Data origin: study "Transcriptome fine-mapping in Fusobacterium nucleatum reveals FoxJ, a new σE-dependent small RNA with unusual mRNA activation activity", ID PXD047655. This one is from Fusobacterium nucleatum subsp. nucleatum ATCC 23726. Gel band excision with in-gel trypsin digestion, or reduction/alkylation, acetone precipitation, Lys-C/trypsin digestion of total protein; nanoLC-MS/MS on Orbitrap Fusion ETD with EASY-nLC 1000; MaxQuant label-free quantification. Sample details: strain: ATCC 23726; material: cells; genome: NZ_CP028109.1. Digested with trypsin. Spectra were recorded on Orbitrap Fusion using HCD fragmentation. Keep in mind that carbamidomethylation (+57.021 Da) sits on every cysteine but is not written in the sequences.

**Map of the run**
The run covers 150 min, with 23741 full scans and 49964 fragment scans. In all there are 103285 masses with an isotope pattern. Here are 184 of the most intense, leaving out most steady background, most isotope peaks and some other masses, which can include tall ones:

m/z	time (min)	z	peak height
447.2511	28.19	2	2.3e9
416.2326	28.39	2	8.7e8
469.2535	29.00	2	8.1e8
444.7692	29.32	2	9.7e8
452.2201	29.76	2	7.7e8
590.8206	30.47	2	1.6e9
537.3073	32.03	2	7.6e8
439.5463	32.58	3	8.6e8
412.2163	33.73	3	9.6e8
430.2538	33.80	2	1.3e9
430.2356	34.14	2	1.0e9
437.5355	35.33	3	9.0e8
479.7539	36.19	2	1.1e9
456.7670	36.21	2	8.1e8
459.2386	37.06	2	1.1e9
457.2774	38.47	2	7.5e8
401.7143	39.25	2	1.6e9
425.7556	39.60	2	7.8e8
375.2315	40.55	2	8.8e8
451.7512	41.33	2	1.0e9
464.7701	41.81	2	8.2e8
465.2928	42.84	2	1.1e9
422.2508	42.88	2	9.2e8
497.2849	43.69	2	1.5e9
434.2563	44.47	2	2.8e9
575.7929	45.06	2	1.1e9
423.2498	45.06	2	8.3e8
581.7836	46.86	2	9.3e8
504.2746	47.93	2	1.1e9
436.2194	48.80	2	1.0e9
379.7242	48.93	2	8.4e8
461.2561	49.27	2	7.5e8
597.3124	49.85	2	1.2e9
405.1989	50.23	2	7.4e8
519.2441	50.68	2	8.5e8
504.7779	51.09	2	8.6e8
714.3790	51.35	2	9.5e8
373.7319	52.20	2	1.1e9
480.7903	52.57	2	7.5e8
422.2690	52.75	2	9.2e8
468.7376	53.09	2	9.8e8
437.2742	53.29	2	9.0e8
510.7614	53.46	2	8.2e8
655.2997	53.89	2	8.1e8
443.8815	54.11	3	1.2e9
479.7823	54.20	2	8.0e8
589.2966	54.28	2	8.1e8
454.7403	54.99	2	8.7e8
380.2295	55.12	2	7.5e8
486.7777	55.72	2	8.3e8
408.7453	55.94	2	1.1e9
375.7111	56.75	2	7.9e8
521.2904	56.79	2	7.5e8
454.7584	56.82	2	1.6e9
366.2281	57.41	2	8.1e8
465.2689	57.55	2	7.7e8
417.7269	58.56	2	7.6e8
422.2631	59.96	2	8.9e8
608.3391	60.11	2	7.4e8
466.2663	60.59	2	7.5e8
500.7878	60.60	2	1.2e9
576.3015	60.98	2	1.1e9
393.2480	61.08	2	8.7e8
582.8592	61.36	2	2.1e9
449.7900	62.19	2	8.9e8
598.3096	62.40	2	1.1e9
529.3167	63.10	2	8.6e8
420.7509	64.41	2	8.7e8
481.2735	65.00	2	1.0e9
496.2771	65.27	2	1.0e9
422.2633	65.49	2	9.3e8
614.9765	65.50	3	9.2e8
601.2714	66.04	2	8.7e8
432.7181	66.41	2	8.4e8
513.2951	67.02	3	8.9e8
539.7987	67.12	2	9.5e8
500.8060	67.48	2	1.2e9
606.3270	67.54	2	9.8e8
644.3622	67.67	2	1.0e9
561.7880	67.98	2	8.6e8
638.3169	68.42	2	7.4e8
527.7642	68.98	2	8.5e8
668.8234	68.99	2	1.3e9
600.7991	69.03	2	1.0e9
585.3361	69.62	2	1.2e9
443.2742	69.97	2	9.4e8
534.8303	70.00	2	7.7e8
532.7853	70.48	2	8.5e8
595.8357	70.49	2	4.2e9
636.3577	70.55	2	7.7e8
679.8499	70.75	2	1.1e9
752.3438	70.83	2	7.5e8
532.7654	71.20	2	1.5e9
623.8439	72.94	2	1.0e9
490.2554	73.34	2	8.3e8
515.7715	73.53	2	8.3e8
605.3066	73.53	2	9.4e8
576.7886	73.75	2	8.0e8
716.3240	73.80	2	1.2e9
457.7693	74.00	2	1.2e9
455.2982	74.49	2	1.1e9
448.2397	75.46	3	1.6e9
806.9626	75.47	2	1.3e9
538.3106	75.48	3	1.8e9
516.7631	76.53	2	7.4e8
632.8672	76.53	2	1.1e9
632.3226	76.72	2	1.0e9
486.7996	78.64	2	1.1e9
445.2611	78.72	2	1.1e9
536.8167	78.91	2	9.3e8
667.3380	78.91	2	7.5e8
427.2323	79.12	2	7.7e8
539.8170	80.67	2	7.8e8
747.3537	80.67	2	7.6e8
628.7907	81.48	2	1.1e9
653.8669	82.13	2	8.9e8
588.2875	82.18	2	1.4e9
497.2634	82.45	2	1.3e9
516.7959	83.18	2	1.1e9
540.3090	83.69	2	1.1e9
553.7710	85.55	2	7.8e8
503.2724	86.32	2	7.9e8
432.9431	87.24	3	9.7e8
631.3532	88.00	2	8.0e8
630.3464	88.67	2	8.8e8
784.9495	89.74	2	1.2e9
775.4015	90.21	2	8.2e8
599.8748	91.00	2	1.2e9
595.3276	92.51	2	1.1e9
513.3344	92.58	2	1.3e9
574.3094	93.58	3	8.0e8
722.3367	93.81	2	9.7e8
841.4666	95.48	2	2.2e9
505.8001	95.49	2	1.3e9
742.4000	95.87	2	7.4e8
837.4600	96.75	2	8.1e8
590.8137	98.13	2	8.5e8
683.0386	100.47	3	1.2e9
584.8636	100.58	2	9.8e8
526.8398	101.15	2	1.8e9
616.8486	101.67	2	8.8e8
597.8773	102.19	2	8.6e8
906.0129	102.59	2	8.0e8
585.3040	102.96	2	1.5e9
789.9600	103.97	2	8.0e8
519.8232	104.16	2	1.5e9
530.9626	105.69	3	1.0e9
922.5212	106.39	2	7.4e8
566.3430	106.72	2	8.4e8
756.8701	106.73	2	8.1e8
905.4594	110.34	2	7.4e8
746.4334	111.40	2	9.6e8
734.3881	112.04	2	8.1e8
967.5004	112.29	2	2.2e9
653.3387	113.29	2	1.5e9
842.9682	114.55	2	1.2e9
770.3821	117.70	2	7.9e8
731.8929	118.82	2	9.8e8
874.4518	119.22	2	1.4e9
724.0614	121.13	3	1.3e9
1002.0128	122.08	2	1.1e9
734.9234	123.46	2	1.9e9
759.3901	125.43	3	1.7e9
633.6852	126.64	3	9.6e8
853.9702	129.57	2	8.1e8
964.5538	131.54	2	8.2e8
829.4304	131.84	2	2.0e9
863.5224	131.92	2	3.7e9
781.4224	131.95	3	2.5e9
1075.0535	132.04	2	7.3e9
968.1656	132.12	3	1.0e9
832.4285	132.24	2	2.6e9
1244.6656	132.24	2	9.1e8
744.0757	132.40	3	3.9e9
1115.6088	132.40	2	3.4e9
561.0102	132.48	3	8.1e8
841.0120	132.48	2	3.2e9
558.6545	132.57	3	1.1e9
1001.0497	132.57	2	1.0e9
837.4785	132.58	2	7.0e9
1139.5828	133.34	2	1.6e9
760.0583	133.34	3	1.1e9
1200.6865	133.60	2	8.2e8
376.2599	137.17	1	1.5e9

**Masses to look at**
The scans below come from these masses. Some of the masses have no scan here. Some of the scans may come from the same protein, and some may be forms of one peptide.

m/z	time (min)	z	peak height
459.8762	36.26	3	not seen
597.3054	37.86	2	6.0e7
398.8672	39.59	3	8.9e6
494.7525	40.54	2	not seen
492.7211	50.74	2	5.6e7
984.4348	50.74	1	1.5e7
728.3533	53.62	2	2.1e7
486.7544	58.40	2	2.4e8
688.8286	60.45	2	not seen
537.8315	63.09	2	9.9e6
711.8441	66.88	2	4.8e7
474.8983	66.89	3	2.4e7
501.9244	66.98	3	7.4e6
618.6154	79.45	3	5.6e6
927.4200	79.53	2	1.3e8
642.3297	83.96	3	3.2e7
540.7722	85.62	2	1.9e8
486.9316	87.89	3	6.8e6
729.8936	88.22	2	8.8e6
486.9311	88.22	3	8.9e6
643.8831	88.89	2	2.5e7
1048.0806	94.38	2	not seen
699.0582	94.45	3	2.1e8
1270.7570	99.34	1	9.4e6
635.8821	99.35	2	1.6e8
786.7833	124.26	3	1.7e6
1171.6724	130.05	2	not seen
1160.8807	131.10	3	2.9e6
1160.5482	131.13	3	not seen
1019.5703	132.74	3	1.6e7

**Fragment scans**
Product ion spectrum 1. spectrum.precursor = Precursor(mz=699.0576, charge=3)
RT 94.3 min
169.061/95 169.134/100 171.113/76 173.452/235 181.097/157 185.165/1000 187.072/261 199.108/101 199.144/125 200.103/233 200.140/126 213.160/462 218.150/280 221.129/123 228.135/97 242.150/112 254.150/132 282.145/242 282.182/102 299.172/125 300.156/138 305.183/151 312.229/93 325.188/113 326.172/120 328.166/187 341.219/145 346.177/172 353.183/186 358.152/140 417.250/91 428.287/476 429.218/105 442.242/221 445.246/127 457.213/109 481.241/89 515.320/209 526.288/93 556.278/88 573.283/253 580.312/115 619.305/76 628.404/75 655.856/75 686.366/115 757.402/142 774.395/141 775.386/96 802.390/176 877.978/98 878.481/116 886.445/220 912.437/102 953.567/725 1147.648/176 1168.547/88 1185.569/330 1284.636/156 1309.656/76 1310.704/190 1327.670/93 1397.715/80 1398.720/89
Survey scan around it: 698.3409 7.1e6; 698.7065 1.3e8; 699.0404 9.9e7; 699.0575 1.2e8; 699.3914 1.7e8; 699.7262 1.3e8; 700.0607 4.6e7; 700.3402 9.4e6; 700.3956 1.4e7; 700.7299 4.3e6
Ions assigned: 218.150 (y2+), 428.287 (y4+), 515.320 (y5+), 628.404 (y6+), 953.567 (y9+), 1147.648 (y11+), 1310.704 (y12+), 655.856 (y12++), 877.978 (y16++), 213.160 (b2+), 341.219 (b3+), 200.140 (y2-H2O+), 185.165 (a2+), 282.182 (internal-PLA), 326.172 (internal-PVE), 328.166 (internal-PTF-H2O), 346.177 (internal-PTF), 358.152 (internal-YGH), 445.246 (internal-PTFV), 526.288 (internal-PVEIS), 878.481 (y16++ iso1)
Likeliest peptide: VIQPTFVYGHPVEISPLAK, 99%
Likely co-fragmented peptide: EGLAQVVLVGNQEAIMHSAK, charge 3, m/z 698.71; its peaks: 187.072 (b2+), 300.156 (b3+), 305.183 (y3+), 442.242 (y4+), 573.283 (y5+), 686.366 (y6+), 757.402 (y7+), 886.445 (y8+), 1185.569 (y11+), 1284.636 (y12+), 1397.715 (y13+)

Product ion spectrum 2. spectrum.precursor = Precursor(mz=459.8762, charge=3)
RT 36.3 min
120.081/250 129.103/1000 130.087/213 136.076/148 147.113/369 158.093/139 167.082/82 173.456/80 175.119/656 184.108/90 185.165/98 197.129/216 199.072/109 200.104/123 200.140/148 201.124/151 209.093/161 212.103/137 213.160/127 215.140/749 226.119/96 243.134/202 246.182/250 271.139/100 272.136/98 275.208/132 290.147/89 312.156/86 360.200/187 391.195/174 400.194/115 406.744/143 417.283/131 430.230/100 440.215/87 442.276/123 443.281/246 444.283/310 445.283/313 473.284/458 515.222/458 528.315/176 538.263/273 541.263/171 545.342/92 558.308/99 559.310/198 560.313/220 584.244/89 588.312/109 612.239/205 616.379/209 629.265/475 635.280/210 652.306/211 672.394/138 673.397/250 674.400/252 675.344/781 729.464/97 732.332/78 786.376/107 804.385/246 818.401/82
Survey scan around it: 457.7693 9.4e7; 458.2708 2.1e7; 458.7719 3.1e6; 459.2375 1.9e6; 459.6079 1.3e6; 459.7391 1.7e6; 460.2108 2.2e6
Ions assigned: 175.119 (y1+), 290.147 (y2+), 391.195 (y3+), 538.263 (y4+), 652.306 (y5+), 400.194 (b3+), 515.222 (b4+), 629.265 (b5+), 158.093 (y1-NH3+), 272.136 (y2-H2O+), 635.280 (y5-NH3+), 732.332 (y6-NH3+), 612.239 (b5-NH3+), 120.081 (immonium F)
Likeliest peptide: RNEDNPNFTDR, 99%

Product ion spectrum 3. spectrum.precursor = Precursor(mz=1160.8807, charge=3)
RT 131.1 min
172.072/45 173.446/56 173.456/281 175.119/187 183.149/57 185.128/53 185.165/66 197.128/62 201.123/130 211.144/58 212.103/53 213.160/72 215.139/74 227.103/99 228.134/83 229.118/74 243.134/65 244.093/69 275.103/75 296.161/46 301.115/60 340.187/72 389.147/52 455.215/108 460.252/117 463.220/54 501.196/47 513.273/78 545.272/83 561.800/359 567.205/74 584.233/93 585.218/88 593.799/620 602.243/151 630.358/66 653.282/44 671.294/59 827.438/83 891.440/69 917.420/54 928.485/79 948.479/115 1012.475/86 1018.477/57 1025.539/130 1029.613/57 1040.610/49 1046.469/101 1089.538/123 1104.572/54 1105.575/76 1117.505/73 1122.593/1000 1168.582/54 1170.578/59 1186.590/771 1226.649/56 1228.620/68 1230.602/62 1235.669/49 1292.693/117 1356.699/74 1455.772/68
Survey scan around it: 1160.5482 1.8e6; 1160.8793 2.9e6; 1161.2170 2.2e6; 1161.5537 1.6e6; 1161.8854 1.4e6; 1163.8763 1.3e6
Ions assigned: 175.119 (y1+), 460.252 (y4+), 630.358 (y6+), 891.440 (y9+), 1089.538 (y11+), 545.272 (y11++), 1186.590 (y12+), 593.799 (y12++), 1356.699 (y14+), 172.072 (b2+), 301.115 (b3+), 501.196 (b5+), 602.243 (b6+), 827.438 (y9-CH4SO+), 928.485 (y10-CH4SO+), 1025.539 (y11-CH4SO+), 513.273 (y11-CH4SO++), 1122.593 (y12-CH4SO+), 1168.582 (y12-H2O+), 561.800 (y12-CH4SO++), 1235.669 (y13-CH4SO+), 1292.693 (y14-CH4SO+), 584.233 (b6-H2O+), 585.218 (b6-NH3+), 228.134 (internal-GIG), 296.161 (internal-PPT), 340.187 (internal-PEI), 455.215 (internal-PEID), 463.220 (internal-ESFV), 671.294 (internal-PEIDES)
Likeliest peptide: GNEEATPEIDESFVEALEYGLPPTGGM[+15.9949]GIGIDR at M+1, 90%

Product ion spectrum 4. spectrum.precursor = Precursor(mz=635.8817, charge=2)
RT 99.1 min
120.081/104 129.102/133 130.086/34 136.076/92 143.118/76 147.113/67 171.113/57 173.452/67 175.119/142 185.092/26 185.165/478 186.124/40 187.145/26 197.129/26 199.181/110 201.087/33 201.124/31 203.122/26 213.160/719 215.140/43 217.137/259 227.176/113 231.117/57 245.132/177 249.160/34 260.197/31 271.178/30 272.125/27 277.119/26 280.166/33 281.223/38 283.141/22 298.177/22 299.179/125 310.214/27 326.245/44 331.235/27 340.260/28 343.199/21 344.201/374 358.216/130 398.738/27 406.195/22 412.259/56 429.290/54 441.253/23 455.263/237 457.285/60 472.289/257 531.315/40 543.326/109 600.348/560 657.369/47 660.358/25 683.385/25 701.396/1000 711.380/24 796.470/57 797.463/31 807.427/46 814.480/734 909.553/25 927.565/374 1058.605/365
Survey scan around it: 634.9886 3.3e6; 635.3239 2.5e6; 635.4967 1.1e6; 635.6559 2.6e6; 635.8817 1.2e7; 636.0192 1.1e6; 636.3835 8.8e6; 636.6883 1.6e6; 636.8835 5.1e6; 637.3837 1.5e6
Ions assigned: 175.119 (y1+), 472.289 (y4+), 543.326 (y5+), 600.348 (y6+), 701.396 (y7+), 814.480 (y8+), 927.565 (y9+), 1058.605 (y10+), 213.160 (b2+), 344.201 (b3+), 457.285 (b4+), 271.178 (y2-NH3+), 455.263 (y4-NH3+), 683.385 (y7-H2O+), 796.470 (y8-H2O+), 398.738 (y8-H2O++), 909.553 (y9-H2O+), 185.165 (a2+), 429.290 (a4+), 185.092 (internal-PS), 187.145 (internal-LT-CO), 197.129 (internal-LT-H2O), 199.181 (internal-LL-CO), 201.124 (internal-SI), 203.122 (internal-VM-CO), 215.140 (internal-LT), 217.137 (internal-ML-CO), 227.176 (internal-LL), 231.117 (internal-VM), 245.132 (internal-ML), 280.166 (internal-PSI-H2O), 298.177 (internal-PSI), 343.199 (internal-LTGA), 358.216 (internal-MLL)
Likeliest peptide: LVMLLTGAPSIR, 99%
Likely co-fragmented peptide: VAADGKYDYIFEAEALK, charge 3, m/z 634.99; its peaks: 147.113 (y1+), 171.113 (b2+), 260.197 (y2+), 331.235 (y3+), 531.315 (y5+), 660.358 (y6+), 807.427 (y7+)

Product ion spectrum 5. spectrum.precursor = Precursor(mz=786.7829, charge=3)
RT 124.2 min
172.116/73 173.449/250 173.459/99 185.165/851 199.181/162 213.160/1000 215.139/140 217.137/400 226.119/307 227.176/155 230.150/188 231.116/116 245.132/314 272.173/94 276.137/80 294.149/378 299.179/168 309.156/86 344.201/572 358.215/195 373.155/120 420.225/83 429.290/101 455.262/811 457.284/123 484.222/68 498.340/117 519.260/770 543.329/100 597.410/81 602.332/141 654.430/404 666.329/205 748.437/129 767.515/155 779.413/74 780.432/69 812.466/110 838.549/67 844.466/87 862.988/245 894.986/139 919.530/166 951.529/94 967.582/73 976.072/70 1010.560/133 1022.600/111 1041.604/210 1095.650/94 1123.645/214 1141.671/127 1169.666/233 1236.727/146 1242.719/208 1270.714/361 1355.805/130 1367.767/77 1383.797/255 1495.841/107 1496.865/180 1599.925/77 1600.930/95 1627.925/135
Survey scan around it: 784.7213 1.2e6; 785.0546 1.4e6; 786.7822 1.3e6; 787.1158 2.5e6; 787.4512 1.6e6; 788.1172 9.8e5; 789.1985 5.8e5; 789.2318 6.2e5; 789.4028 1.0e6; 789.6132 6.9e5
Relative to scan 4, the neutral mass is about 1087.58 Da heavier. Recurring here: scan 4's b2+, b3+ and b4+.
Ions assigned: 294.149 (y2+), 519.260 (y4+), 666.329 (y5+), 779.413 (y6+), 780.432 (y13++), 844.466 (y15++), 894.986 (y16++), 951.529 (y17++), 213.160 (b2+), 344.201 (b3+), 457.284 (b4+), 1367.767 (b13+), 230.150 (y2-CH4SO+), 276.137 (y2-H2O+), 455.262 (y4-CH4SO+), 602.332 (y5-CH4SO+), 748.437 (y13-CH4SO++), 812.466 (y15-CH4SO++), 862.988 (y16-CH4SO++), 919.530 (y17-CH4SO++), 185.165 (a2+), 429.290 (a4+), 226.119 (internal-GAP), 358.215 (internal-MLL), 373.155 (internal-PQM[+15.9949])
Likeliest peptide: LVMLLTGAPSIRDVILFPQM[+15.9949]K, 99%

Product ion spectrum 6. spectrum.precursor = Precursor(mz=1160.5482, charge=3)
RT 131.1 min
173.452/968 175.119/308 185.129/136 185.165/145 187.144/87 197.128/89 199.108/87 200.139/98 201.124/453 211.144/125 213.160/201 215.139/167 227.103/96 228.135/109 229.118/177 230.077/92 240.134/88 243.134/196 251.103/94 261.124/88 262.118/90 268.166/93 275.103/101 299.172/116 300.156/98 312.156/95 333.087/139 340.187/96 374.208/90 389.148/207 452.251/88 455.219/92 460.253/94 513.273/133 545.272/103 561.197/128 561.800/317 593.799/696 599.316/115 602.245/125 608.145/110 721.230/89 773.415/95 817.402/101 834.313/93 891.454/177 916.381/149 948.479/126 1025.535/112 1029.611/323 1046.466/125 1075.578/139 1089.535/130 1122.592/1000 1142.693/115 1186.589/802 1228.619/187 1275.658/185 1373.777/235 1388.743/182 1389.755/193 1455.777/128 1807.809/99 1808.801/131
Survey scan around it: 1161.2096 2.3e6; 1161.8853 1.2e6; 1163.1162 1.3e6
Ions assigned: 175.119 (y1+), 460.253 (y4+), 1089.535 (y11+), 545.272 (y11++), 1186.589 (y12+), 593.799 (y12++), 602.245 (b6+), 1025.535 (y11-CH4SO+), 513.273 (y11-CH4SO++), 1122.592 (y12-CH4SO+), 561.800 (y12-CH4SO++)
Likeliest peptide: GNEEATPEIDESFVEALEYGLPPTGGM[+15.9949]GIGIDR, 60%

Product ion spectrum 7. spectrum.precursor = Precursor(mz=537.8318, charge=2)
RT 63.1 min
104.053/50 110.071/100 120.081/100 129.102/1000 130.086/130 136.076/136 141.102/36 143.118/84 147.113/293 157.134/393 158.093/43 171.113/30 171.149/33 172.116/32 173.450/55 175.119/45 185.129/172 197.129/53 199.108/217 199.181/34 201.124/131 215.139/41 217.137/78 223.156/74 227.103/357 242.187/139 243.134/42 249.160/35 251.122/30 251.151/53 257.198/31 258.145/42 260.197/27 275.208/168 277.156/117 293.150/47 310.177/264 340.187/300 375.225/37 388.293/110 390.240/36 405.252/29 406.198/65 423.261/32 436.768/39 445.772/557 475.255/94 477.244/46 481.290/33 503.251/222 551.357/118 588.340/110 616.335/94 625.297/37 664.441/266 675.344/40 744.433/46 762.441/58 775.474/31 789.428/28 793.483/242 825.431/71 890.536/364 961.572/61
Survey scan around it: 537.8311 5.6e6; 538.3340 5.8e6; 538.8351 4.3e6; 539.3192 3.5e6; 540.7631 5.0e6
Ions assigned: 147.113 (y1+), 275.208 (y2+), 388.293 (y3+), 551.357 (y4+), 664.441 (y5+), 793.483 (y6+), 890.536 (y7+), 445.772 (y7++), 961.572 (y8+), 481.290 (y8++), 185.129 (b2+), 129.102 (y1-H2O+), 130.086 (y1-NH3+), 257.198 (y2-H2O+), 775.474 (y6-H2O+), 436.768 (y7-H2O++), 157.134 (a2+), 340.187 (internal-PEL), 390.240 (internal-LYL), 405.252 (internal-YLK), 406.198 (internal-ELY), 503.251 (internal-PELY), 616.335 (internal-PELYL), 744.433 (internal-PELYLK), 136.076 (immonium Y)
Likeliest peptide: IAPELYLKK, 99%

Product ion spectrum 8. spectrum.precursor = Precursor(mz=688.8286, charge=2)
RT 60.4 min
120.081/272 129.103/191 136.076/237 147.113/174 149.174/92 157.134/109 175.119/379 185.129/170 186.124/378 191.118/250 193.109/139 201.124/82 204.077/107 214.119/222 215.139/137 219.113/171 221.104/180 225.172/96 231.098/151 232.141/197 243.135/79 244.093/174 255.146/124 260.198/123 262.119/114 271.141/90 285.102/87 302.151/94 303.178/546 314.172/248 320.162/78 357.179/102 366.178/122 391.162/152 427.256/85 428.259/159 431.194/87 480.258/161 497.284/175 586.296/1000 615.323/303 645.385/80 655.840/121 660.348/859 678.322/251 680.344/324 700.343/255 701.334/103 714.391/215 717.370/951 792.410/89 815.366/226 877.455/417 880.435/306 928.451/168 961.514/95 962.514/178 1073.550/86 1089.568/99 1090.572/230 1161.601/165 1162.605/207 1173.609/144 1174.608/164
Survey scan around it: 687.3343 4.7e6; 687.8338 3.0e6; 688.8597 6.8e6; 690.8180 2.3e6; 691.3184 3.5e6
Ions assigned: 175.119 (y1+), 303.178 (y2+), 586.296 (y5+), 815.366 (y7+), 928.451 (y8+), 219.113 (b2+), 320.162 (b3+), 302.151 (b3-H2O+), 431.194 (b4-H2O+), 191.118 (a2+), 357.179 (internal-ELN), 120.081 (immonium F)
Likeliest peptide: AFTELNDPADQR, 99%

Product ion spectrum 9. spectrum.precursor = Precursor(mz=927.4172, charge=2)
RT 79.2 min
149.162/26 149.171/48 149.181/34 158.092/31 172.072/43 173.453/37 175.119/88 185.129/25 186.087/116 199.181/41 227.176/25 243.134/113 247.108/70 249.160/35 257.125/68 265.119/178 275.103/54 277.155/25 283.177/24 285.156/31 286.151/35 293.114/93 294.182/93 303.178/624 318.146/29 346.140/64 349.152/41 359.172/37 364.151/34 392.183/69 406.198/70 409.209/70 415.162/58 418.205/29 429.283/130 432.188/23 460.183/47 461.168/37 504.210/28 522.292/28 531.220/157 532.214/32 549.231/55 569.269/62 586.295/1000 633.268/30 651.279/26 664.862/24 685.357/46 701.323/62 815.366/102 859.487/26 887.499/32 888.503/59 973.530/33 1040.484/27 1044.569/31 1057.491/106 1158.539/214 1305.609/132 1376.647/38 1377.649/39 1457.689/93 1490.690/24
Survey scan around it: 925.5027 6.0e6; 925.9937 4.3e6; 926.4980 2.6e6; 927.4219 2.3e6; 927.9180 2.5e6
Against scan 8, this peptide measures about 477.18 Da heavier. Recurring here: that scan's y1+, y2+, y5+ and y7+.
Ions assigned: 175.119 (y1+), 303.178 (y2+), 418.205 (y3+), 586.295 (y5+), 701.323 (y6+), 815.366 (y7+), 1057.491 (y9+), 1158.539 (y10+), 1305.609 (y11+), 1376.647 (y12+), 1490.690 (y13+), 293.114 (b2+), 364.151 (b3+), 549.231 (b5+), 158.092 (y1-NH3+), 286.151 (y2-NH3+), 569.269 (y5-NH3+), 275.103 (b2-H2O+), 346.140 (b3-H2O+), 460.183 (b4-H2O+), 461.168 (b4-NH3+), 531.220 (b5-H2O+), 265.119 (a2+), 186.087 (internal-AN), 243.134 (internal-EL), 257.125 (internal-ANA), 349.152 (internal-YAN), 1377.649 (y12+ iso1)
Likeliest peptide: EYANAFTELNDPADQR, 99%

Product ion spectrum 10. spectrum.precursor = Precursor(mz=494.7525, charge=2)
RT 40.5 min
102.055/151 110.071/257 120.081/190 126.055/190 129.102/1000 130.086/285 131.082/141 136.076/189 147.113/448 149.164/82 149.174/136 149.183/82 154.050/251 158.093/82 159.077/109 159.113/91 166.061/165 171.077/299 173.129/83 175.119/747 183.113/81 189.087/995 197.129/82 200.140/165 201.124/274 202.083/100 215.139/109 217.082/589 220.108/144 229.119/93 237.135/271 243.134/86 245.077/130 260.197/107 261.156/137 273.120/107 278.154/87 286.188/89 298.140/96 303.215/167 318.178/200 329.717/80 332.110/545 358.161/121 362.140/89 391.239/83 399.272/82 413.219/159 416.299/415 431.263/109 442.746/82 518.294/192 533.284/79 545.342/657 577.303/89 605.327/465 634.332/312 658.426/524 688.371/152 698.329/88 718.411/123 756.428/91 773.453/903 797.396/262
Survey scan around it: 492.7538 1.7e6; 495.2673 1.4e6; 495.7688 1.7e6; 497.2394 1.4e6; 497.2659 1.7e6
Ions assigned: 147.113 (y1+), 260.197 (y2+), 391.239 (y3+), 237.135 (b2+), 129.102 (y1-H2O+), 130.086 (y1-NH3+), 688.371 (y6-CH4SO+), 110.071 (immonium H)
Likeliest peptide: VHM[+15.9949]VDMIK, 90%
Likely co-fragmented peptide: SEDLELKR, charge 2, m/z 495.27; its peaks: 175.119 (y1+), 217.082 (b2+), 303.215 (y2+), 332.110 (b3+), 416.299 (y3+), 545.342 (y4+), 658.426 (y5+), 773.453 (y6+)

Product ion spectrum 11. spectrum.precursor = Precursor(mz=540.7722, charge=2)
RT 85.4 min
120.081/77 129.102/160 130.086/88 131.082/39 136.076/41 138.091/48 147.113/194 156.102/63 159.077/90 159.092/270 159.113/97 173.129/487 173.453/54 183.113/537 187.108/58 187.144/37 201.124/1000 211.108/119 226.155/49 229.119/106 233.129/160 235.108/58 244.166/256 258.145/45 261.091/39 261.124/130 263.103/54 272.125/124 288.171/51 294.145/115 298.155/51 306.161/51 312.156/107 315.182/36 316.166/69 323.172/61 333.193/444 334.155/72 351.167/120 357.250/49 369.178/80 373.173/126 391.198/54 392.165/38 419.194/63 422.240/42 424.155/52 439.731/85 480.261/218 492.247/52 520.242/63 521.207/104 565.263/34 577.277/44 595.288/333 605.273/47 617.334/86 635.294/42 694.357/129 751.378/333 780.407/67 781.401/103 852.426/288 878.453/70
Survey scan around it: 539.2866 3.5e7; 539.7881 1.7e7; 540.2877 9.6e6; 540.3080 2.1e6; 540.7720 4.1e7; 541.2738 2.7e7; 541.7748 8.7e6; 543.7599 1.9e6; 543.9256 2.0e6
Ions assigned: 147.113 (y1+), 333.193 (y2+), 480.261 (y3+), 595.288 (y4+), 694.357 (y5+), 751.378 (y6+), 852.426 (y7+), 229.119 (b2+), 129.102 (y1-H2O+), 130.086 (y1-NH3+), 315.182 (y2-H2O+), 316.166 (y2-NH3+), 577.277 (y4-H2O+), 211.108 (b2-H2O+), 312.156 (b3-H2O+), 369.178 (b4-H2O+), 201.124 (a2+), 131.082 (internal-TG-CO), 159.077 (internal-TG), 235.108 (internal-DF-CO), 258.145 (internal-VTG), 263.103 (internal-DF), 272.125 (internal-GVD), 306.161 (internal-FW-CO), 334.155 (internal-FW), 373.173 (internal-TGVD), 419.194 (internal-GVDF), 120.081 (immonium F), 159.092 (immonium W)
Likeliest peptide: EVTGVDFWK, 99%

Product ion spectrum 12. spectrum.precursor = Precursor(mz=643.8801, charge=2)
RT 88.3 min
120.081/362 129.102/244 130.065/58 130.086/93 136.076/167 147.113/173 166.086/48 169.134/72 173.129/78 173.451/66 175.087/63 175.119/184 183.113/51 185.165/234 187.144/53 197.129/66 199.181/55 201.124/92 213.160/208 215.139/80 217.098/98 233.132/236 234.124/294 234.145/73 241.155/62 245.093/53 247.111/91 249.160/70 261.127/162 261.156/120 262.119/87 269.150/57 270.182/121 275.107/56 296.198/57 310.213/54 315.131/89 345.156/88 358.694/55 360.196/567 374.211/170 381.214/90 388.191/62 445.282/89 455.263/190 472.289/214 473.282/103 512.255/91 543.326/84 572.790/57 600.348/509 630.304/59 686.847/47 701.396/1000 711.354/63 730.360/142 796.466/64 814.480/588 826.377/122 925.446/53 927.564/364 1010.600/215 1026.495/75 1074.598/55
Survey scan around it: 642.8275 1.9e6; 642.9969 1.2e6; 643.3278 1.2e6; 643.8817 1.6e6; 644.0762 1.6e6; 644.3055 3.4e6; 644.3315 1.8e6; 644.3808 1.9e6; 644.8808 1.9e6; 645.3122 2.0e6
Compared with scan 4, the neutral mass is about 16.00 Da heavier. Recurring here: that scan's b2+, y1+, y4+, y5+, y6+, y7+, y8+ and y9+. Moved by the same mass: scan 4's b3+ to 360.196, b4+ to 473.282, y10+ to 1074.598.
Ions assigned: 175.119 (y1+), 472.289 (y4+), 543.326 (y5+), 600.348 (y6+), 701.396 (y7+), 814.480 (y8+), 927.564 (y9+), 1074.598 (y10+), 213.160 (b2+), 360.196 (b3+), 473.282 (b4+), 796.466 (y8-H2O+), 1010.600 (y10-CH4SO+), 296.198 (b3-CH4SO+), 185.165 (a2+), 445.282 (a4+), 173.129 (internal-SI-CO), 183.113 (internal-SI-H2O), 187.144 (internal-LT-CO), 197.129 (internal-LT-H2O), 201.124 (internal-SI), 215.139 (internal-LT), 233.132 (internal-M[+15.9949]L-CO), 247.111 (internal-VM[+15.9949]), 261.127 (internal-M[+15.9949]L), 374.211 (internal-M[+15.9949]LL)
Likeliest peptide: LVM[+15.9949]LLTGAPSIR, 99%
Likely co-fragmented peptide: NFTVDAQMFSK, charge 2, m/z 644.31; its peaks: 147.113 (y1+), 234.145 (y2+), 262.119 (b2+), 381.214 (y3+), 512.255 (y4+), 711.354 (y6+), 826.377 (y7+), 925.446 (y8+), 1026.495 (y9+)

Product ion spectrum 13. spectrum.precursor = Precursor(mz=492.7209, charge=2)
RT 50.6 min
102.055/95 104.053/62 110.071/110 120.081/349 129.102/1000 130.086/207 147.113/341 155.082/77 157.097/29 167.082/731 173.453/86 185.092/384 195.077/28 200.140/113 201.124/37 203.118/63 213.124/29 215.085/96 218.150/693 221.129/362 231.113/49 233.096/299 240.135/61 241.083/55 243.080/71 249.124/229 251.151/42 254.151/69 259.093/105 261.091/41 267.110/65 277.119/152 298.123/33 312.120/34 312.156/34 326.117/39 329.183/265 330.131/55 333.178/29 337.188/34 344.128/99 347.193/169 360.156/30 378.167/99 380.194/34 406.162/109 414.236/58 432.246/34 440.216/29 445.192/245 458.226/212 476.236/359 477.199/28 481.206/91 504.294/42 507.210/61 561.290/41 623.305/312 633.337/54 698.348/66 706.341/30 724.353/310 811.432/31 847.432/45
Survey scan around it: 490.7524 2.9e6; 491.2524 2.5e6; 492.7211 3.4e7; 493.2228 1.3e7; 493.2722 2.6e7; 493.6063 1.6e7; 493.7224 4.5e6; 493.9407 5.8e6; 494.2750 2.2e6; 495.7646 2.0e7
Ions assigned: 147.113 (y1+), 218.150 (y2+), 347.193 (y3+), 476.236 (y4+), 623.305 (y5+), 312.156 (y5++), 724.353 (y6+), 261.091 (b2+), 129.102 (y1-H2O+), 130.086 (y1-NH3+), 200.140 (y2-H2O+), 201.124 (y2-NH3+), 329.183 (y3-H2O+), 458.226 (y4-H2O+), 706.341 (y6-H2O+), 243.080 (b2-H2O+), 344.128 (b3-H2O+), 102.055 (a1+), 233.096 (a2+), 221.129 (internal-TF-CO), 231.113 (internal-TF-H2O), 241.083 (internal-EE-H2O), 249.124 (internal-TF), 259.093 (internal-EE), 277.119 (internal-FE), 312.120 (internal-EEA-H2O), 330.131 (internal-EEA), 360.156 (internal-TFE-H2O), 378.167 (internal-TFE), 406.162 (internal-FEE), 477.199 (internal-FEEA), 507.210 (internal-TFEE), 104.053 (immonium M), 120.081 (immonium F)
Likeliest peptide: EMTFEEAK, 99%
Likely co-fragmented peptide: GVKEPGVLHEVDAK, charge 3, m/z 493.27; its peaks: 157.097 (b2+), 333.178 (y3+), 414.236 (b4+), 432.246 (y4+), 561.290 (y5+), 698.348 (y6+), 811.432 (y7+)

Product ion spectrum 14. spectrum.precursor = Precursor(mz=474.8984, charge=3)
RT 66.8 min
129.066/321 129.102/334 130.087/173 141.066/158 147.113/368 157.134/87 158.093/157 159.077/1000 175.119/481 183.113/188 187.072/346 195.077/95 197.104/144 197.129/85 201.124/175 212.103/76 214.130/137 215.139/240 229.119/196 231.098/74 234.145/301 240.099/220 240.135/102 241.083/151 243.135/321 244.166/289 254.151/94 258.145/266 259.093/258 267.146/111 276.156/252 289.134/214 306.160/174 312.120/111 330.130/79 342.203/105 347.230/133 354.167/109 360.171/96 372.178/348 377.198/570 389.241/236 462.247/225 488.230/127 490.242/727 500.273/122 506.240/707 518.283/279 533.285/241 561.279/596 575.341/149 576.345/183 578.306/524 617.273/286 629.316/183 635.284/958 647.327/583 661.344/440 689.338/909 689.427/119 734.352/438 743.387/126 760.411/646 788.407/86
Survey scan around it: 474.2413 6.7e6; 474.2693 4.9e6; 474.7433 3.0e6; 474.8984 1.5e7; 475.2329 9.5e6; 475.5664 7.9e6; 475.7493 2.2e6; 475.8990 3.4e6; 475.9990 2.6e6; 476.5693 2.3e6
Ions assigned: 175.119 (y1+), 306.160 (y2+), 377.198 (y3+), 506.240 (y4+), 635.284 (y5+), 734.352 (y6+), 214.130 (b2+), 490.242 (b4+), 561.279 (b5+), 689.338 (b6+), 788.407 (b7+), 158.093 (y1-NH3+), 289.134 (y2-NH3+), 360.171 (y3-NH3+), 488.230 (y4-H2O+), 617.273 (y5-H2O+), 197.104 (b2-NH3+), 462.247 (a4+), 533.285 (a5+), 661.344 (a6+), 760.411 (a7+), 312.120 (internal-EEA-H2O), 330.130 (internal-EEA)
Likeliest peptide: GRFEAQVEEAMR, 99%

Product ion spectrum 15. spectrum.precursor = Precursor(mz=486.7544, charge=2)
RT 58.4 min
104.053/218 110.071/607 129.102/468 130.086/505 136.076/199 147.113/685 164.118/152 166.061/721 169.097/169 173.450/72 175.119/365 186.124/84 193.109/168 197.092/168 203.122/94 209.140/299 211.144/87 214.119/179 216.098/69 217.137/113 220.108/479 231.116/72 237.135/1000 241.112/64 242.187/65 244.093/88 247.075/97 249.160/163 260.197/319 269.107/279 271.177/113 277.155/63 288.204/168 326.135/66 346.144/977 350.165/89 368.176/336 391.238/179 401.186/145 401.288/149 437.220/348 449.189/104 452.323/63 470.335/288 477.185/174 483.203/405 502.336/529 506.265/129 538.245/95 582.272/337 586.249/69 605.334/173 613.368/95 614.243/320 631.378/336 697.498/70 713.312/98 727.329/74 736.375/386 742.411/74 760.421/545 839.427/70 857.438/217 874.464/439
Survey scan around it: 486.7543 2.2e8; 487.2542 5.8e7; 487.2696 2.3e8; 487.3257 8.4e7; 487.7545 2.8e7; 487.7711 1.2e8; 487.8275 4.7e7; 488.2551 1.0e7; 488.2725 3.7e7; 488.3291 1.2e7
Compared with scan 10, the neutral mass is about 16.00 Da lighter. Recurring here: scan 10's b2+, y1+, y2+ and y3+.
Ions assigned: 147.113 (y1+), 260.197 (y2+), 391.238 (y3+), 506.265 (y4+), 605.334 (y5+), 736.375 (y6+), 437.220 (y7++), 237.135 (b2+), 368.176 (b3+), 582.272 (b5+), 713.312 (b6+), 129.102 (y1-H2O+), 130.086 (y1-NH3+), 242.187 (y2-H2O+), 350.165 (b3-H2O+), 209.140 (a2+), 346.144 (internal-MVD), 477.185 (internal-MVDM), 483.203 (internal-HMVD), 104.053 (immonium M), 110.071 (immonium H)
Likeliest peptide: VHMVDMIK, 99%
Likely co-fragmented peptide: VNEETLLR, charge 2, m/z 487.27; its peaks: 175.119 (y1+), 214.119 (b2+), 288.204 (y2+), 401.288 (y3+), 502.336 (y4+), 631.378 (y5+), 760.421 (y6+), 874.464 (y7+)

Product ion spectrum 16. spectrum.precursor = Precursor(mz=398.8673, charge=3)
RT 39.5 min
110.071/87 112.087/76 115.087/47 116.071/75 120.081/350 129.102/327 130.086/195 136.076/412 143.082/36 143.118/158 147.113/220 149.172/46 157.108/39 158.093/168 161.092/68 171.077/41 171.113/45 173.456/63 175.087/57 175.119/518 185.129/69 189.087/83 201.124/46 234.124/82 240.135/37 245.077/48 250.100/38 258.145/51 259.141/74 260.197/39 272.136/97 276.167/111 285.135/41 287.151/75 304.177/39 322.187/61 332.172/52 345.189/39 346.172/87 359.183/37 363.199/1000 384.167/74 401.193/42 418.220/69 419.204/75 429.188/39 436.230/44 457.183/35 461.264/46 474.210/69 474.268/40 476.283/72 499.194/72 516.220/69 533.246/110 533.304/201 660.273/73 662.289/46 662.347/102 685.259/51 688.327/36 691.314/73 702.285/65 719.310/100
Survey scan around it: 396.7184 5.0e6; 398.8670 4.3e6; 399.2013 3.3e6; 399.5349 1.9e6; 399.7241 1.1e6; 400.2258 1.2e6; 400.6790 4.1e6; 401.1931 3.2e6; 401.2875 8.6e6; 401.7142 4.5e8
Ions assigned: 175.119 (y1+), 276.167 (y2+), 363.199 (y3+), 476.283 (y4+), 533.304 (y5+), 662.347 (y6+), 418.220 (b3+), 533.246 (b4+), 662.289 (b5+), 719.310 (b6+), 157.108 (y1-H2O+), 158.093 (y1-NH3+), 259.141 (y2-NH3+), 345.189 (y3-H2O+), 346.172 (y3-NH3+), 401.193 (b3-NH3+), 516.220 (b4-NH3+), 702.285 (b6-NH3+), 234.124 (a2+), 691.314 (a6+), 143.118 (internal-GI-CO), 161.092 (internal-ST-CO), 171.077 (internal-ST-H2O), 171.113 (internal-GI), 189.087 (internal-ST), 201.124 (internal-IS), 240.135 (internal-GIS-H2O), 245.077 (internal-N[+0.9840]E), 258.145 (internal-GIS), 272.136 (internal-RN[+0.9840]), 304.177 (internal-FR), 419.204 (internal-FRN[+0.9840]), 112.087 (immonium R-NH3), 120.081 (immonium F)
Likeliest peptide: NFRN[+0.9840]EGISTR, 80%; or N[+0.9840]FRNEGISTR, 20%

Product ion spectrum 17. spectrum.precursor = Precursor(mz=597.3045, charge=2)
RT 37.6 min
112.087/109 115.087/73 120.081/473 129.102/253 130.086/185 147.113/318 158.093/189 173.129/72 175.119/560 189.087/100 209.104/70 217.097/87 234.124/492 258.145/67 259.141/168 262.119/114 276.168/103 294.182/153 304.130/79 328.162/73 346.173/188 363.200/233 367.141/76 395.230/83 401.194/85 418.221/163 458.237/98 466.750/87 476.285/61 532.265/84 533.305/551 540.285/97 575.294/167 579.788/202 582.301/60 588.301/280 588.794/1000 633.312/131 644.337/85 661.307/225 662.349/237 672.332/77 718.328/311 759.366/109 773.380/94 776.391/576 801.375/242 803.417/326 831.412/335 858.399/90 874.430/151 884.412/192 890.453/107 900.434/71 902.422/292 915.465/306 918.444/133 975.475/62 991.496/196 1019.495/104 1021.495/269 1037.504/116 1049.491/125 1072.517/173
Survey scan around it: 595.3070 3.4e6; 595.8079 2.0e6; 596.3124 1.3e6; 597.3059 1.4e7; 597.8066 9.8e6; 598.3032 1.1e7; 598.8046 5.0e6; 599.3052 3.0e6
Ions assigned: 175.119 (y1+), 276.168 (y2+), 363.200 (y3+), 476.285 (y4+), 533.305 (y5+), 662.349 (y6+), 776.391 (y7+), 466.750 (y8++), 540.285 (y9++), 262.119 (b2+), 418.221 (b3+), 532.265 (b4+), 661.307 (b5+), 718.328 (b6+), 831.412 (b7+), 918.444 (b8+), 1019.495 (b9+), 158.093 (y1-NH3+), 259.141 (y2-NH3+), 346.173 (y3-NH3+), 644.337 (y6-H2O+), 759.366 (y7-NH3+), 915.465 (y8-NH3+), 458.237 (y8-NH3++), 401.194 (b3-NH3+), 900.434 (b8-H2O+), 234.124 (a2+), 633.312 (a5+), 803.417 (a7+), 890.453 (a8+), 991.496 (a9+), 588.301 (parent-H2O++), 588.794 (parent-NH3++), 189.087 (internal-ST), 258.145 (internal-GIS), 112.087 (immonium R-NH3), 120.081 (immonium F)
Likeliest peptide: NFRNEGISTR, 99%
Likely co-fragmented peptide: EGVRETETFK, charge 2, m/z 598.30; its peaks: 147.113 (y1+), 294.182 (y2+), 395.230 (y3+), 672.332 (b6+), 801.375 (b7+), 902.422 (b8+), 1049.491 (b9+)

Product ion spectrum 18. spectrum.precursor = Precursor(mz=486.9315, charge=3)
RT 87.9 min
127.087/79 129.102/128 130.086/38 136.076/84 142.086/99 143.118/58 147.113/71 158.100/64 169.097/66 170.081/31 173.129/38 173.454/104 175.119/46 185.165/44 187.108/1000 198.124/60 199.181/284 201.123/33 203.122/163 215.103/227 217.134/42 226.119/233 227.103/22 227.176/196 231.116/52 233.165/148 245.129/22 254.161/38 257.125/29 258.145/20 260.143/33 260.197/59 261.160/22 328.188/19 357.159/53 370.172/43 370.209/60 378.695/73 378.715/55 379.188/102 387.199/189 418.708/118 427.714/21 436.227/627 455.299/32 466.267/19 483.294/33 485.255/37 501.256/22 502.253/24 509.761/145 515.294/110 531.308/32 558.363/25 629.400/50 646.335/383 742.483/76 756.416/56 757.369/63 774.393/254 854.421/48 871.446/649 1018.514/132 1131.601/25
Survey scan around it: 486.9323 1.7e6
Ions assigned: 387.199 (y3+), 515.294 (y4+), 646.335 (y5+), 774.393 (y6+), 871.446 (y7+), 436.227 (y7++), 1018.514 (y8+), 509.761 (y8++), 1131.601 (y9+), 215.103 (b2+), 328.188 (b3+), 370.172 (y3-NH3+), 757.369 (y6-NH3+), 378.695 (y6-H2O++), 379.188 (y6-NH3++), 854.421 (y7-NH3+), 427.714 (y7-NH3++), 187.108 (a2+), 198.124 (internal-PQ-CO), 199.181 (internal-IL-CO), 217.134 (internal-FP-CO), 226.119 (internal-PQ), 227.176 (internal-IL), 233.165 (internal-LF-CO), 245.129 (internal-FP), 254.161 (internal-PR), 260.143 (internal-MK), 261.160 (internal-LF), 357.159 (internal-PQM), 485.255 (internal-PQMK)
Likeliest peptide: DVILFPQMKPRD, 99%

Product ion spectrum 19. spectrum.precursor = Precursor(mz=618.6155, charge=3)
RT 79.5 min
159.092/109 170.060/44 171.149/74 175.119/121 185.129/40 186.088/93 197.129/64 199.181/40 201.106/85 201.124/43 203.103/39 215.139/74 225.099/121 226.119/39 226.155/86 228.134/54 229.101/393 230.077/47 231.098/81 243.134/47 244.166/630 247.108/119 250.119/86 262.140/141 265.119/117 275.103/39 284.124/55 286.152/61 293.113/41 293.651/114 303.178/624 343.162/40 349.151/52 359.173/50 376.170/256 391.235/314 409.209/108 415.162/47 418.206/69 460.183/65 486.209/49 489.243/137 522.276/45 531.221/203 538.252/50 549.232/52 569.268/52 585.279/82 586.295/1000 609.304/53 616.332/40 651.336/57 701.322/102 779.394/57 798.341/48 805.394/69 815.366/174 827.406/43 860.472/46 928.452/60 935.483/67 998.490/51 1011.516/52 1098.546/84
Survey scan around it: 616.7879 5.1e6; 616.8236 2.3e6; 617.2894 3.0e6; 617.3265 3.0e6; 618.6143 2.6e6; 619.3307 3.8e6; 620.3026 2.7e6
Same neutral mass as scan 9, in a different charge state and at about the same time. Shared peaks include that scan's b2+, b5+, y1+, y2+, y3+, y5+, y6+ and y7+.
Ions assigned: 175.119 (y1+), 303.178 (y2+), 418.206 (y3+), 489.243 (y4+), 586.295 (y5+), 293.651 (y5++), 701.322 (y6+), 815.366 (y7+), 928.452 (y8+), 293.113 (b2+), 549.232 (b5+), 286.152 (y2-NH3+), 569.268 (y5-NH3+), 798.341 (y7-NH3+), 275.103 (b2-H2O+), 460.183 (b4-H2O+), 531.221 (b5-H2O+), 265.119 (a2+), 186.088 (internal-AN), 203.103 (internal-TE-CO), 215.139 (internal-EL-CO), 228.134 (internal-LN), 230.077 (internal-ND), 231.098 (internal-TE), 243.134 (internal-EL), 284.124 (internal-DPA), 343.162 (internal-LND), 349.151 (internal-YAN)
Likeliest peptide: EYANAFTELNDPADQR, 99%

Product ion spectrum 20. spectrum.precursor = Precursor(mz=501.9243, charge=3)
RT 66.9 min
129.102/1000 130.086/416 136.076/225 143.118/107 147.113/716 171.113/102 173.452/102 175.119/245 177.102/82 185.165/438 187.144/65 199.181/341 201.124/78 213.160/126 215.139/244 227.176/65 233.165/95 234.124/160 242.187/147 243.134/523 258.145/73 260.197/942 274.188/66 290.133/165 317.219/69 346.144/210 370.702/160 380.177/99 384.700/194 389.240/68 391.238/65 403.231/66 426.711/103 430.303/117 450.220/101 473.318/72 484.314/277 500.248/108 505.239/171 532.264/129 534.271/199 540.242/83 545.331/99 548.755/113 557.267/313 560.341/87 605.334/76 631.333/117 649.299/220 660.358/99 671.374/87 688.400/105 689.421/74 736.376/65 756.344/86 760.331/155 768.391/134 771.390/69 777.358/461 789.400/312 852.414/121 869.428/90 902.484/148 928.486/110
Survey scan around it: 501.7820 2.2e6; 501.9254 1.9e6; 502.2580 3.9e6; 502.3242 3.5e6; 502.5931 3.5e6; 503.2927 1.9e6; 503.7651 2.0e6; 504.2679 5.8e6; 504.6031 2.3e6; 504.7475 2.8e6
Compared with scan 15, this peptide measures about 531.26 Da heavier. Shared peaks include that scan's y1+, y2+, y3+, y5+ and y6+. Shifted by that mass: scan 15's b2+ to 768.391 (b6+ here).
Ions assigned: 147.113 (y1+), 260.197 (y2+), 391.238 (y3+), 605.334 (y5+), 736.376 (y6+), 532.264 (b4+), 631.333 (b5+), 768.391 (b6+), 384.700 (b6++), 450.220 (b7++), 557.267 (b9++), 129.102 (y1-H2O+), 130.086 (y1-NH3+), 242.187 (y2-H2O+), 548.755 (b9-NH3++), 234.124 (a2+), 346.144 (internal-MVD)
Likeliest peptide: NFNRVHMVDMIK, 99%

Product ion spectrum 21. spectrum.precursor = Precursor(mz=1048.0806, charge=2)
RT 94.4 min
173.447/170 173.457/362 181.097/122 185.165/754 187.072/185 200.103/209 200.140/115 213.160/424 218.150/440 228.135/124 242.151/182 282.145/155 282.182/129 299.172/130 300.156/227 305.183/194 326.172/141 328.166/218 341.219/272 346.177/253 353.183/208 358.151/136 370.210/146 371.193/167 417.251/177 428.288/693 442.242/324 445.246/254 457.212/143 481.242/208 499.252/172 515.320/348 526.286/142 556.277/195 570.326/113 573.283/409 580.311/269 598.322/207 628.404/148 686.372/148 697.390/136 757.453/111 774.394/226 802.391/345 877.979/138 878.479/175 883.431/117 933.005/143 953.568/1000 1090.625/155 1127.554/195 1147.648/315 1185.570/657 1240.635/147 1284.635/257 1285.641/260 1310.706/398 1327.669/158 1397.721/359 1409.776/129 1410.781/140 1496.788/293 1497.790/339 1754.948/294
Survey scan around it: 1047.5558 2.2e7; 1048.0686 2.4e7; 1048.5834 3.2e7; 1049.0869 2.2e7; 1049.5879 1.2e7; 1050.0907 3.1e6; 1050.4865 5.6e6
Same neutral mass as scan 1, in a different charge state and at about the same time. Recurring here: that scan's y2+, y4+, y5+, y6+, y9+, y11+, y12+ and y16++.
Ions assigned: 218.150 (y2+), 428.288 (y4+), 515.320 (y5+), 628.404 (y6+), 757.453 (y7+), 953.568 (y9+), 1090.625 (y10+), 1147.648 (y11+), 1310.706 (y12+), 1409.776 (y13+), 1754.948 (y16+), 877.979 (y16++), 213.160 (b2+), 341.219 (b3+), 200.140 (y2-H2O+), 933.005 (y17-H2O++), 185.165 (a2+), 282.182 (internal-PLA), 326.172 (internal-PVE), 328.166 (internal-PTF-H2O), 346.177 (internal-PTF), 358.151 (internal-YGH), 445.246 (internal-PTFV), 526.286 (internal-PVEIS), 878.479 (y16++ iso1), 1410.781 (y13+ iso1)
Likeliest peptide: VIQPTFVYGHPVEISPLAK, 99%
Likely co-fragmented peptide: EGLAQVVLVGNQEAIMHSAK, charge 2, m/z 1047.55; its peaks: 187.072 (b2+), 300.156 (b3+), 305.183 (y3+), 371.193 (b4+), 442.242 (y4+), 499.252 (b5+), 573.283 (y5+), 598.322 (b6+), 697.390 (b7+), 1185.570 (y11+), 1284.635 (y12+), 1397.721 (y13+), 1496.788 (y14+)

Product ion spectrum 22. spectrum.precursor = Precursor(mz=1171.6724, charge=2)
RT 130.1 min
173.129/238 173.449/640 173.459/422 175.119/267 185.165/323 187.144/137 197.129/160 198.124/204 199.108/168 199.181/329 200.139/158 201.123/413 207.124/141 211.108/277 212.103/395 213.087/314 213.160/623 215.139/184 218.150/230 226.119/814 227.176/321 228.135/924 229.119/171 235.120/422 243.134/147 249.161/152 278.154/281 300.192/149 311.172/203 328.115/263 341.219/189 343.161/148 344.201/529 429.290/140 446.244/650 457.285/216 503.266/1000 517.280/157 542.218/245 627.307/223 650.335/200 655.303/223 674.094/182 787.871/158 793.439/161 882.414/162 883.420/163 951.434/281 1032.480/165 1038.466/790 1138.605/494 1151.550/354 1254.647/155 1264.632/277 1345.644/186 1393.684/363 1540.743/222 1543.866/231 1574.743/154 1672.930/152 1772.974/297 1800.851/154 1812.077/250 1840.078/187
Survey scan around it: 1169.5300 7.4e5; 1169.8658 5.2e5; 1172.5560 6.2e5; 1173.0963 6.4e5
Compared with scan 5, this peptide measures about 16.00 Da lighter. Recurring here: scan 5's b2+, b3+ and b4+. Shifted by that mass: that scan's y2+ to 278.154, y4+ to 503.266, y5+ to 650.335.
Ions assigned: 278.154 (y2+), 503.266 (y4+), 650.335 (y5+), 1543.866 (y13+), 1772.974 (y16+), 213.160 (b2+), 344.201 (b3+), 457.285 (b4+), 1840.078 (b17+), 185.165 (a2+), 429.290 (a4+), 1812.077 (a17+), 226.119 (internal-GAP)
Likeliest peptide: LVMLLTGAPSIRDVILFPQMK, 90%

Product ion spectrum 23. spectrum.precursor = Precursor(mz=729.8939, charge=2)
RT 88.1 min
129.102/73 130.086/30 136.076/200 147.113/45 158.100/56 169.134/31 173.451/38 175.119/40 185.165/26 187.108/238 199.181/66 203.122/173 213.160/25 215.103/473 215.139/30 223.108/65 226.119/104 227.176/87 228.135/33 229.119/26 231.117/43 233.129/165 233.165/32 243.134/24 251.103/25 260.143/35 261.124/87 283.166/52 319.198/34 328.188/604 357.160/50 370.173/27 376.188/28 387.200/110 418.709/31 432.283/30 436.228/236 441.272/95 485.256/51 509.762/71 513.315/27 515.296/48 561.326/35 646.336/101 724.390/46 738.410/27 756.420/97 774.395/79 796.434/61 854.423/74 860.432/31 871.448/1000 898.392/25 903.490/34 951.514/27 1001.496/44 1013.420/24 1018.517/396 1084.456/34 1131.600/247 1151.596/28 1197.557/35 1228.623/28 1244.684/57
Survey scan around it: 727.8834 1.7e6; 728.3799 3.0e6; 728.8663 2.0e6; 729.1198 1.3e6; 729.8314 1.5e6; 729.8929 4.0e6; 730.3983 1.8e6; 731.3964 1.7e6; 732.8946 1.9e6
Same neutral mass as scan 18, at another charge and at about the same time. Recurring here: that scan's y4+, y5+, y6+, y7+, y7++, y8+, y8++ and y9+.
Ions assigned: 387.200 (y3+), 515.296 (y4+), 646.336 (y5+), 774.395 (y6+), 871.448 (y7+), 436.228 (y7++), 1018.517 (y8+), 509.762 (y8++), 1131.600 (y9+), 1244.684 (y10+), 215.103 (b2+), 328.188 (b3+), 441.272 (b4+), 370.173 (y3-NH3+), 854.423 (y7-NH3+), 1001.496 (y8-NH3+), 796.434 (b7-NH3+), 187.108 (a2+), 185.165 (internal-VI-CO), 199.181 (internal-IL-CO), 213.160 (internal-VI), 226.119 (internal-PQ), 227.176 (internal-IL), 260.143 (internal-MK), 357.160 (internal-PQM), 485.256 (internal-PQMK), 738.410 (internal-PQMKPR)
Likeliest peptide: DVILFPQMKPRD, 99%
Likely co-fragmented peptide: MVYNNLYELTAK, charge 2, m/z 729.87; its peaks: 147.113 (y1+), 231.117 (b2+), 319.198 (y3+), 432.283 (y4+), 561.326 (y5+), 724.390 (y6+), 951.514 (y8+), 1228.623 (y10+)

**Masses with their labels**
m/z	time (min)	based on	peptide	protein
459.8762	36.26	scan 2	RNEDNPNFTDR	lysS
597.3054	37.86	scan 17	NFRNEGISTR	lysS
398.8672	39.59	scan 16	NFRN[+0.9840]EGISTR (site uncertain)	lysS
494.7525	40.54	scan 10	VHM[+15.9949]VDMIK	lysS
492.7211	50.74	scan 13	EMTFEEAK	lysS
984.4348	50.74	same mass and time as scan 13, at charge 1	EMTFEEAK	lysS
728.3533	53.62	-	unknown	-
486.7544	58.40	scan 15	VHMVDMIK	lysS
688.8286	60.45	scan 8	AFTELNDPADQR	lysS
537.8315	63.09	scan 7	IAPELYLKK	lysS
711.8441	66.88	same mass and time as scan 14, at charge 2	GRFEAQVEEAMR	lysS
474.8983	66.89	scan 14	GRFEAQVEEAMR	lysS
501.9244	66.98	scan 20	NFNRVHMVDMIK	lysS
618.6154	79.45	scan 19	EYANAFTELNDPADQR	lysS
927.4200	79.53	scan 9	EYANAFTELNDPADQR	lysS
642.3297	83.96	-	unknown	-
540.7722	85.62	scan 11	EVTGVDFWK	lysS
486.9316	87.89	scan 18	DVILFPQMKPRD	lysS
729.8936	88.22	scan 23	DVILFPQMKPRD	lysS
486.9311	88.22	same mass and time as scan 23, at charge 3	DVILFPQMKPRD	lysS
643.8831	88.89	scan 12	LVM[+15.9949]LLTGAPSIR	lysS
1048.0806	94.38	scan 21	VIQPTFVYGHPVEISPLAK	lysS
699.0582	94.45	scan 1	VIQPTFVYGHPVEISPLAK	lysS
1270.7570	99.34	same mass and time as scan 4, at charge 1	LVMLLTGAPSIR	lysS
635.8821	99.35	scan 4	LVMLLTGAPSIR	lysS
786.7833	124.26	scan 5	LVMLLTGAPSIRDVILFPQM[+15.9949]K	lysS
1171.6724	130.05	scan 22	LVMLLTGAPSIRDVILFPQMK	lysS
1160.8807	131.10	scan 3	GNEEATPEIDESFVEALEYGLPPTGGM[+15.9949]GIGIDR at M+1	lysS
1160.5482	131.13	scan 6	GNEEATPEIDESFVEALEYGLPPTGGM[+15.9949]GIGIDR (uncertain)	lysS, if the peptide is right
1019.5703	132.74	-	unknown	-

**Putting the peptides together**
- Scans 1, 2, 3, 4, 5, 7, 8, 9, 10, 11, 12, 13, 14, 15, 16, 17, 18, 19, 20, 21, 22 and 23: 15 peptides of Lysine--tRNA ligase (lysS, Q8RG52). These scans cover residues 226-234, 249-258, 310-338, 371-400 and 409-493 of its 493 residues. Scan 6 may belong here too.